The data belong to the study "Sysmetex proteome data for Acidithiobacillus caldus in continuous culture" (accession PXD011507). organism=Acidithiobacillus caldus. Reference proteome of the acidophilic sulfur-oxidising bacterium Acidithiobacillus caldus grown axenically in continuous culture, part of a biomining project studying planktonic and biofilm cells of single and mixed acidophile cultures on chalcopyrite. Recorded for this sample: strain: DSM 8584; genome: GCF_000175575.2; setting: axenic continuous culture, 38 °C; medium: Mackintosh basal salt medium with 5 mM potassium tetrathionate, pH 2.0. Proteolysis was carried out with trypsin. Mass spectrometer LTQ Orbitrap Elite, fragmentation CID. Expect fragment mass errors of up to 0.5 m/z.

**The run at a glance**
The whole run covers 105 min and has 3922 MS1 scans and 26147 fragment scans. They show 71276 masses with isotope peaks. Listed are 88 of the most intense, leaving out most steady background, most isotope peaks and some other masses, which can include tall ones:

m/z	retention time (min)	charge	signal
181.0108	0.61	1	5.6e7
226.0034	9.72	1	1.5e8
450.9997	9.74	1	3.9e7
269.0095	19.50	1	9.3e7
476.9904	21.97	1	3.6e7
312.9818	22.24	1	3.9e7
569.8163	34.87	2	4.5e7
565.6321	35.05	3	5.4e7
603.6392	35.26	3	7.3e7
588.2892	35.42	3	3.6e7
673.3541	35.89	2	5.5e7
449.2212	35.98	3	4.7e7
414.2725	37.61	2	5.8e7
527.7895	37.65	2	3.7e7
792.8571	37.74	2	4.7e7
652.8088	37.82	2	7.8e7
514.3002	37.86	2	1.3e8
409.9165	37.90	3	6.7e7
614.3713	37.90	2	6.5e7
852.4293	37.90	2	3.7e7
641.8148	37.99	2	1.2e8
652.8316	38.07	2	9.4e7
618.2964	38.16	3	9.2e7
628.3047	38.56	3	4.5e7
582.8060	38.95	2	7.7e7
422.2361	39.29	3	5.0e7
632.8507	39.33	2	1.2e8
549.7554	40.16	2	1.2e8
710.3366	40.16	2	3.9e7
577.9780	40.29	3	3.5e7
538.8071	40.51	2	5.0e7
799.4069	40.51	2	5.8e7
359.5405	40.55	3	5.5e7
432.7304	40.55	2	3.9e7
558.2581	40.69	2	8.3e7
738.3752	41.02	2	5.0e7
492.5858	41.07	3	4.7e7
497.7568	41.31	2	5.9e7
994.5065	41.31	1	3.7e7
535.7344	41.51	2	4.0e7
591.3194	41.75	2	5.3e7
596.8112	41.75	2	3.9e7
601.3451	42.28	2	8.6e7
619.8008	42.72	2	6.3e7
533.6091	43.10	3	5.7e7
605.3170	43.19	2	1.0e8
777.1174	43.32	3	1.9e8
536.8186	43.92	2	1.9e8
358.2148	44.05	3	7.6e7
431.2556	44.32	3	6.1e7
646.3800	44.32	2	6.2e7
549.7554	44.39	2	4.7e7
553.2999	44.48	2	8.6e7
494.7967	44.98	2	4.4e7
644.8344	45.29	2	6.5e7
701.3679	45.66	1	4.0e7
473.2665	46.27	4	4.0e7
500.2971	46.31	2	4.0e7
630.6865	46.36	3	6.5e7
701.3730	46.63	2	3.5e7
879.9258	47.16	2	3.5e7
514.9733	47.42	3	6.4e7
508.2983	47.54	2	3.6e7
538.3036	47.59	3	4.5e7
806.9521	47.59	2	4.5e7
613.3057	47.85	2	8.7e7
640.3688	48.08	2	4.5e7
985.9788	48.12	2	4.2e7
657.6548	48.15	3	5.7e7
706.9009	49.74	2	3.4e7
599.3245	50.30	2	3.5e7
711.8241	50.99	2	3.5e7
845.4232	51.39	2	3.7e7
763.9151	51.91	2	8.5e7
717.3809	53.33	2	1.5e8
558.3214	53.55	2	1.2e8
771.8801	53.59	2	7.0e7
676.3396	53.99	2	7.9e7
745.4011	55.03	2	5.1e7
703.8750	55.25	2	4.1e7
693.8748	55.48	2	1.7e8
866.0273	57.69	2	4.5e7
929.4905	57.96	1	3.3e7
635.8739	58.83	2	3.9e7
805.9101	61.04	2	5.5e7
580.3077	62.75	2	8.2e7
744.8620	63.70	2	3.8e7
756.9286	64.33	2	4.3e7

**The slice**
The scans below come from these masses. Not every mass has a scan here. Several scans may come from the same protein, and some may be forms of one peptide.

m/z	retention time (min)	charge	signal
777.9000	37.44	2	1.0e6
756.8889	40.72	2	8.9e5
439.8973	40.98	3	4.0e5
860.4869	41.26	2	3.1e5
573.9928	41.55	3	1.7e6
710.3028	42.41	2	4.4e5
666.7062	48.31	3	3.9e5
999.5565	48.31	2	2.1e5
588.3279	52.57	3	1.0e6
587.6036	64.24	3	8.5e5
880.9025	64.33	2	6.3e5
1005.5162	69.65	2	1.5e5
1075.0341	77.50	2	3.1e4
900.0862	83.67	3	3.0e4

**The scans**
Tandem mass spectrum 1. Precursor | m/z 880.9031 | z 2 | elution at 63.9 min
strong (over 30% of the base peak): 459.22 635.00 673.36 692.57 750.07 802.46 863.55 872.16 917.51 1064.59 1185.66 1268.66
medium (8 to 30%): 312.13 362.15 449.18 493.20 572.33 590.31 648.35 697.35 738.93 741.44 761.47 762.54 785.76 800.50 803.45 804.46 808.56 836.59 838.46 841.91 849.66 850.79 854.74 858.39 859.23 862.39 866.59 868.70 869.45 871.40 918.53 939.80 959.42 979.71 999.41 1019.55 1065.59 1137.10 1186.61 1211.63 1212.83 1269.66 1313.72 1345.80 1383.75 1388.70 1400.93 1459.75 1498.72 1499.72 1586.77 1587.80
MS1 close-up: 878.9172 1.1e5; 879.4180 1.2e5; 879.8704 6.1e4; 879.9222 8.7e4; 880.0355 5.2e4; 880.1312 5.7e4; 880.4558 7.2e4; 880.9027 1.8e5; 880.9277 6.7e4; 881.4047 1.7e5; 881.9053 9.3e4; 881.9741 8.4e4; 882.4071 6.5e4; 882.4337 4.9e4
Assignments: y2 at 312.13, y3 at 459.22, y4 at 572.33, y5 at 673.36, y6 at 802.46, y7 at 917.51, y8 at 1064.59, y9 at 1211.63, y10 at 1268.66, y10^2 at 635.00, y11 at 1383.75, y11^2 at 692.57, y12 at 1498.72, y12^2 at 750.07, b4 at 493.20, b6 at 697.35, b8 at 959.42, b13 at 1586.77, precursor-18^2 at 872.16, y6 iso1 at 803.45, y7 iso1 at 918.53, y8 iso1 at 1065.59, y9 iso1 at 1212.83, y10 iso1 at 1269.66, y12 iso1 at 1499.72, b13 iso1 at 1587.80
Ranking:
* YVDDGFFDETIFHR, secure

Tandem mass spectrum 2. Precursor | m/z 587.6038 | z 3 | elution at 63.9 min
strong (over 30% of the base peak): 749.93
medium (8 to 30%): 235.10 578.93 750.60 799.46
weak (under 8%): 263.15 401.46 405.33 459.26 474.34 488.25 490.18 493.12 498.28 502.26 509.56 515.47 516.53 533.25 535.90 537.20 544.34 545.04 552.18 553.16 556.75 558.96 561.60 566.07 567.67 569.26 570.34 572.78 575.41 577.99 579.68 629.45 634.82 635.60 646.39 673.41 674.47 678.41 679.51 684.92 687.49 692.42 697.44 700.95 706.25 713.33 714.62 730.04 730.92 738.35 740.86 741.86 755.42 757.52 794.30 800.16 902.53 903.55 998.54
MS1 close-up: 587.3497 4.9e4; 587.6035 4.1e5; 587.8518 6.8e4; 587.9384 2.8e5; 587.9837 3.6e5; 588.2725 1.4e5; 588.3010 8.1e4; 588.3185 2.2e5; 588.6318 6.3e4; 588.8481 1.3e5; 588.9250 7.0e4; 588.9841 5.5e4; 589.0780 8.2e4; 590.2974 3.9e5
The same neutral mass as scan 1, at another charge and at about the same time. Recurring here: scan 1's b4, y10^2, y11^2 and y12^2.
Assignments: y10^2 at 634.82, y11^2 at 692.42, y12^2 at 749.93, y13^2 at 799.46, b2 at 263.15, b4 at 493.12, y12-18^2 at 740.86, a2 at 235.10
Ranking:
* YVDDGFFDETIFHR, secure

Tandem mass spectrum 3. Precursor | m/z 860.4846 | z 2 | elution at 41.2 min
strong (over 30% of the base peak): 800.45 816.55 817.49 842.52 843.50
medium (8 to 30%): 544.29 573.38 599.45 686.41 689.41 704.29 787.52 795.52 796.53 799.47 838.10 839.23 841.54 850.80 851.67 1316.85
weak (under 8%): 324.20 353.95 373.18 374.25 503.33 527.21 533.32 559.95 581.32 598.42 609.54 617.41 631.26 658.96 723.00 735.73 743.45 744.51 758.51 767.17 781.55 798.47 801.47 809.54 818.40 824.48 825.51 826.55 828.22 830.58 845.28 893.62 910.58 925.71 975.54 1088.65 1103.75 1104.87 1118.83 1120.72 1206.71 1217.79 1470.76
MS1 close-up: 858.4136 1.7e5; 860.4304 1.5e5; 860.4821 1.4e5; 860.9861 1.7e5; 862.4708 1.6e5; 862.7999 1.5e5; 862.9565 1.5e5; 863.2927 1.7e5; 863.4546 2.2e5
Assignments: y4 at 503.33, y8 at 925.71, y12^2 at 704.29, b7 at 795.52, b10 at 1118.83, b11 at 1217.79, b12 at 1316.85, b14^2 at 787.52
Ranking:
* IAEMGHRPLLVVQEK, favoured
* SVHFQPIPSQPGLRR as its M+1 isotope, outside chance
More than one sequence is compatible with the scan.

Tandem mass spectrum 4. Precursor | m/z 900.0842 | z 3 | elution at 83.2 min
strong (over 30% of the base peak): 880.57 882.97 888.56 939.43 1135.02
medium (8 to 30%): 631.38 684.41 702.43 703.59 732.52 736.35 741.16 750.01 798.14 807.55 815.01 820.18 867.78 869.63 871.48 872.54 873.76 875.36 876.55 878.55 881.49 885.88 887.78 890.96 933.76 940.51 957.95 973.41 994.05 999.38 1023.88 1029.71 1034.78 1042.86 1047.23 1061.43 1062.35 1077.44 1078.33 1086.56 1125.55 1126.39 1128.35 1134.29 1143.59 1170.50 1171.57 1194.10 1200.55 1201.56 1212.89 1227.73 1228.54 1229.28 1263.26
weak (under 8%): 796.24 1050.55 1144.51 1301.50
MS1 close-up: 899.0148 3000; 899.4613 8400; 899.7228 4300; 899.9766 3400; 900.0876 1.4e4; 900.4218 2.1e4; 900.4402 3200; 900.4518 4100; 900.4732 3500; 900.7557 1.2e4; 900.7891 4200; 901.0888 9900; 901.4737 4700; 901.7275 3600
Assignments: none made
Ranking: no peptide assigned

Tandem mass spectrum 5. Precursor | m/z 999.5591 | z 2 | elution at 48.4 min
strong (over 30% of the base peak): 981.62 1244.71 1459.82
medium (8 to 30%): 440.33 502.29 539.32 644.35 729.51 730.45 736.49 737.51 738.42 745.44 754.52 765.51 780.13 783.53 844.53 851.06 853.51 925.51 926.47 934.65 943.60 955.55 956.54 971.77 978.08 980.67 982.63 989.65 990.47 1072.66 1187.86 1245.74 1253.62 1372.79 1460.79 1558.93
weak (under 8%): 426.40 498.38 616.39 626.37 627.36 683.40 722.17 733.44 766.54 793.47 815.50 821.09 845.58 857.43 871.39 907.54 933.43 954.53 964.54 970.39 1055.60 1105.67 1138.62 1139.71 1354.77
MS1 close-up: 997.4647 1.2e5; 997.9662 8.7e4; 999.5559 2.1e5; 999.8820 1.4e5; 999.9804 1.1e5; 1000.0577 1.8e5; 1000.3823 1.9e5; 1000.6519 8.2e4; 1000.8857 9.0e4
Assignments: y7 at 644.35, y8 at 745.44, y9 at 844.53, y10 at 943.60, y11 at 1072.66, y13 at 1244.71, y14 at 1372.79, y15 at 1459.82, y15^2 at 730.45, y16 at 1558.93, y16^2 at 780.13, y17^2 at 815.50, y18^2 at 851.06, y19^2 at 907.54, b5 at 440.33, b6 at 539.32, b8 at 754.52, y7-17 at 627.36, y10-18 at 925.51, b8-18 at 736.49, b8-17 at 737.51, b9-18 at 793.47, a9 at 783.53, b10 or y10-17 at 926.47, y9 iso1 at 845.58, y13 iso1 at 1245.74, y15 iso1 at 1460.79
Ranking:
* ALIAAVSKGDEVVTNGGLAGR, secure

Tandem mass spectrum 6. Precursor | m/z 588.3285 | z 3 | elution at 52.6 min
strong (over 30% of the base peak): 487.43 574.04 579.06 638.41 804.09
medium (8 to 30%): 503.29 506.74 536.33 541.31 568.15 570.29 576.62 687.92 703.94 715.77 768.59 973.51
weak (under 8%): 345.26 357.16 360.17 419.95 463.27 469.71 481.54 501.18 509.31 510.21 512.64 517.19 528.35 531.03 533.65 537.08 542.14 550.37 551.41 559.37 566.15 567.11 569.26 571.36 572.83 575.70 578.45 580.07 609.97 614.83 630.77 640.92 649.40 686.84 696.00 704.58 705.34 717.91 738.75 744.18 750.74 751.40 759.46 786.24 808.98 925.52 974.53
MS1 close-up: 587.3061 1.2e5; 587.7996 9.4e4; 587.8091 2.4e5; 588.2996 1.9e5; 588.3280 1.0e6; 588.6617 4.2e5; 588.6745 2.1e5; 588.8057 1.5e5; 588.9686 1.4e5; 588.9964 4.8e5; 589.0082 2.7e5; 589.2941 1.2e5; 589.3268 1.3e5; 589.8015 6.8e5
Assignments: y4 at 503.29, y8 at 925.52, y9^2 at 541.31, y11^2 at 638.41, y12^2 at 703.94, y13^2 at 768.59, y14^2 at 804.09, y14^3 at 536.33, b3 at 357.16
Ranking:
* (carb)-IAEMGHRPLLVVQEK, probable

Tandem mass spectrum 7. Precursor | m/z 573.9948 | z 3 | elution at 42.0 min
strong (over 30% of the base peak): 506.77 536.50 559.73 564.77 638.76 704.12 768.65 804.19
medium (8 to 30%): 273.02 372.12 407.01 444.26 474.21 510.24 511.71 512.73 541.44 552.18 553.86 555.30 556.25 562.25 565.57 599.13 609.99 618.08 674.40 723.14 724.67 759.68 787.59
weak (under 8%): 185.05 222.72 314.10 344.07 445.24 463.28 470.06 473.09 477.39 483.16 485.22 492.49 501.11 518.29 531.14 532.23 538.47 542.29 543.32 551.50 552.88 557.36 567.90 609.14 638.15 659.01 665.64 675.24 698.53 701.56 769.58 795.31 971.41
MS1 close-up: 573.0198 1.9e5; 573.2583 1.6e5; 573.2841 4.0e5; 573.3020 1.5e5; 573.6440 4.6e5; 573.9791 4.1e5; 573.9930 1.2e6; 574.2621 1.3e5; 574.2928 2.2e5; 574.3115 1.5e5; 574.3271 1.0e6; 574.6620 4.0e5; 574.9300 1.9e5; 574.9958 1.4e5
Relative to scan 6, this peptide measures about 43.00 Da lighter. Shared peaks include scan 6's y9^2, y11^2, y12^2, y13^2, y14^2 and y14^3. Moved by the same mass: that scan's b3 to 314.10.
Assignments: y8^2 at 463.28, y9^2 at 541.44, y11^2 at 638.76, y12^2 at 704.12, y13^2 at 768.65, y13^3 at 512.73, y14^2 at 804.19, y14^3 at 536.50, b2 at 185.05, b3 at 314.10, b7 at 795.31, b10^2 at 559.73, b12^2 at 659.01, b13^2 at 723.14, b14^2 at 787.59, a5 at 474.21, y10^3 or b11^3 at 407.01
Ranking:
* IAEMGHRPLLVVQEK, secure

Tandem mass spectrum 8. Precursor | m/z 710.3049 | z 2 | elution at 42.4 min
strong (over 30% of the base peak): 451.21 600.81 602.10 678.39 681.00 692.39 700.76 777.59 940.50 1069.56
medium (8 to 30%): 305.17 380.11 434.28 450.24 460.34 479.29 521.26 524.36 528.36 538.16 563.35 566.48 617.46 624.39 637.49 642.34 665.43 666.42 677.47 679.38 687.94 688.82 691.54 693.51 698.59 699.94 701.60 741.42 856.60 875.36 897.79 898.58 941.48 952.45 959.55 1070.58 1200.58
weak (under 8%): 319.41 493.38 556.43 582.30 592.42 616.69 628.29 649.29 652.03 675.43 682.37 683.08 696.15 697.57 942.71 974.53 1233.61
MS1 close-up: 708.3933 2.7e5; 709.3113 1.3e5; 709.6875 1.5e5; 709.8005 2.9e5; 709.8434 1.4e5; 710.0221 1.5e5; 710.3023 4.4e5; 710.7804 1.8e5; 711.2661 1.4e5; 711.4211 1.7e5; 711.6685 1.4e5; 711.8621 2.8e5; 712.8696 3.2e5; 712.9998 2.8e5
Assignments: none made
Ranking: no reliable match

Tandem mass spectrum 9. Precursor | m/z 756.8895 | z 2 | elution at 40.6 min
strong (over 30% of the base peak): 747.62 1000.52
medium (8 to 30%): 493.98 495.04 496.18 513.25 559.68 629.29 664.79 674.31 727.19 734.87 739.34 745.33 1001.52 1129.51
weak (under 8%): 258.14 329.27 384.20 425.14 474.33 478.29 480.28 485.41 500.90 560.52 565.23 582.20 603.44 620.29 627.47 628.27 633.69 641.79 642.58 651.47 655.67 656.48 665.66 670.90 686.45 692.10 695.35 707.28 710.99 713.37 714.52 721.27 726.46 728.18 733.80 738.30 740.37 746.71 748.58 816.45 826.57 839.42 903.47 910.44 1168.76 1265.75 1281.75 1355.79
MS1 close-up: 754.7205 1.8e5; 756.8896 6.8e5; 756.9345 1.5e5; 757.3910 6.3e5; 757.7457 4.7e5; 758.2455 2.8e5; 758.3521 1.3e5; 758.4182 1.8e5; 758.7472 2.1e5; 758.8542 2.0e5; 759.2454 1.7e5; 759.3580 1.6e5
Assignments: y4 at 474.33, y6 at 674.31, y7 at 745.33, y8 at 816.45, y9 at 903.47, y10 at 1000.52, y10^2 at 500.90, y11 at 1129.51, y11^2 at 565.23, y12^2 at 629.29, y13^2 at 664.79, b4 at 384.20, b5 at 513.25, b9 at 839.42, b10 at 910.44, b13 at 1281.75, precursor-18^2 at 747.62, y10 iso1 at 1001.52
Ranking:
* ALAQEPSAAAEELGR, secure

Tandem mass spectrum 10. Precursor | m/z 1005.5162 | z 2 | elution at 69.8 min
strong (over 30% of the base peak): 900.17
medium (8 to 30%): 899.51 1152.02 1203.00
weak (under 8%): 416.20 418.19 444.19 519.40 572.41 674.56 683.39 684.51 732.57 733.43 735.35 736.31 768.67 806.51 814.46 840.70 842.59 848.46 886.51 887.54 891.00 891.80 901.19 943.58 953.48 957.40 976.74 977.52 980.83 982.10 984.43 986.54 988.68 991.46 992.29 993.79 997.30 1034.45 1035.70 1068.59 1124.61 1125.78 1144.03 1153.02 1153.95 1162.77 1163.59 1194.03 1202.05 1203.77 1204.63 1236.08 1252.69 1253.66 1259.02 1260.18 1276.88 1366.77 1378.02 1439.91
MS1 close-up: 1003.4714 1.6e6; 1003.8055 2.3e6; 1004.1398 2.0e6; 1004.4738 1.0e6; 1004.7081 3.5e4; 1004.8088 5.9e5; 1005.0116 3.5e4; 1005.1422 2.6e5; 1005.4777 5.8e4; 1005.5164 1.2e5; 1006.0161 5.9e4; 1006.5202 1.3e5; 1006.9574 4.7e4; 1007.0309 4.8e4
Assignments: y8 at 953.48, y11 at 1124.61, y12 at 1252.69, y13^2 at 683.39, y17^2 at 899.51, b8 at 886.51, b12 at 1204.63, b8 iso1 at 887.54
Ranking:
* VIPGFMIQGGGFTADMIQK, probable

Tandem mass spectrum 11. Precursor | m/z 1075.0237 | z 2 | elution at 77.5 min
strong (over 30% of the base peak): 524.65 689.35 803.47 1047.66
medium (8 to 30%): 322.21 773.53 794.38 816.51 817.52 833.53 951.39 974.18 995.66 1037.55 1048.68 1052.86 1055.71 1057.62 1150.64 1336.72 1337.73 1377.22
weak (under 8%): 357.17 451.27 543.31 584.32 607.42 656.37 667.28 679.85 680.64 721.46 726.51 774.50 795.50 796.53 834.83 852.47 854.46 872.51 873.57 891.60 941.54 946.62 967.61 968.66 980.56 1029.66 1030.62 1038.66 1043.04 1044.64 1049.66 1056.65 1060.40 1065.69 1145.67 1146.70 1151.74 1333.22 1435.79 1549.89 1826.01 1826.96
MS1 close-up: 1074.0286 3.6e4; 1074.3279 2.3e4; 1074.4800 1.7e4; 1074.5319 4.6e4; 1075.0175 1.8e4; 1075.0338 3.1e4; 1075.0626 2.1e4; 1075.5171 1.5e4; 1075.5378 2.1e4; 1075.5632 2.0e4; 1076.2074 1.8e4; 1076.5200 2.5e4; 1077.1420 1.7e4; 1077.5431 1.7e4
Assignments: y6 at 721.46, y7 at 852.47, y8 at 980.56, y9 at 1037.55, y10 at 1150.64, y11 at 1336.72, y12 at 1435.79, b6-17 at 584.32, y9 iso1 at 1038.66, y11 iso1 at 1337.73
Ranking:
* QGDTQALVWLGQMASQMER, probable

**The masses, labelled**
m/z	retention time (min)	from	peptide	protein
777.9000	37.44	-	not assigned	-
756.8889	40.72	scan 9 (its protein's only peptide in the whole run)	ALAQEPSAAAEELGR	dnaX (rests on one peptide)
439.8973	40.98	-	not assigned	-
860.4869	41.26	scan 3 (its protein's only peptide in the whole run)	IAEMGHRPLLVVQEK (uncertain)	Carboxysome peptide A (A0A1E7YRN0), if the peptide is right (rests on one peptide)
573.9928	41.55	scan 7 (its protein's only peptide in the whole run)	IAEMGHRPLLVVQEK	Carboxysome peptide A (A0A1E7YRN0) (rests on one peptide)
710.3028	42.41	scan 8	not assigned	-
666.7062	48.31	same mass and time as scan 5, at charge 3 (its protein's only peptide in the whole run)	ALIAAVSKGDEVVTNGGLAGR	Sec translocon accessory complex subunit YajC (A0A1E7Z0I1) (rests on one peptide)
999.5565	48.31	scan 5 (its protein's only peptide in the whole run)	ALIAAVSKGDEVVTNGGLAGR	Sec translocon accessory complex subunit YajC (A0A1E7Z0I1) (rests on one peptide)
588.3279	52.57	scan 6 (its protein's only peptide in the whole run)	(carb)-IAEMGHRPLLVVQEK	Carboxysome peptide A (A0A1E7YRN0) (rests on one peptide)
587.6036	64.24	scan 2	YVDDGFFDETIFHR	Peptidyl-prolyl cis-trans isomerase (A0A1E7YK11)
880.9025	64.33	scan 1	YVDDGFFDETIFHR	Peptidyl-prolyl cis-trans isomerase (A0A1E7YK11)
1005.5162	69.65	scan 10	VIPGFMIQGGGFTADMIQK	Peptidyl-prolyl cis-trans isomerase (A0A1E7YK11)
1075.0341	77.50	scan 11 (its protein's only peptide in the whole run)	QGDTQALVWLGQMASQMER	Uncharacterized protein (A0A1E7YLN6) (rests on one peptide)
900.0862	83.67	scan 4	not assigned	-

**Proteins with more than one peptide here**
- Scans 1, 2 and 10: 2 peptides of Peptidyl-prolyl cis-trans isomerase (BAE27_13285, A0A1E7YK11). These scans cover residues 34-66 of its 169 residues.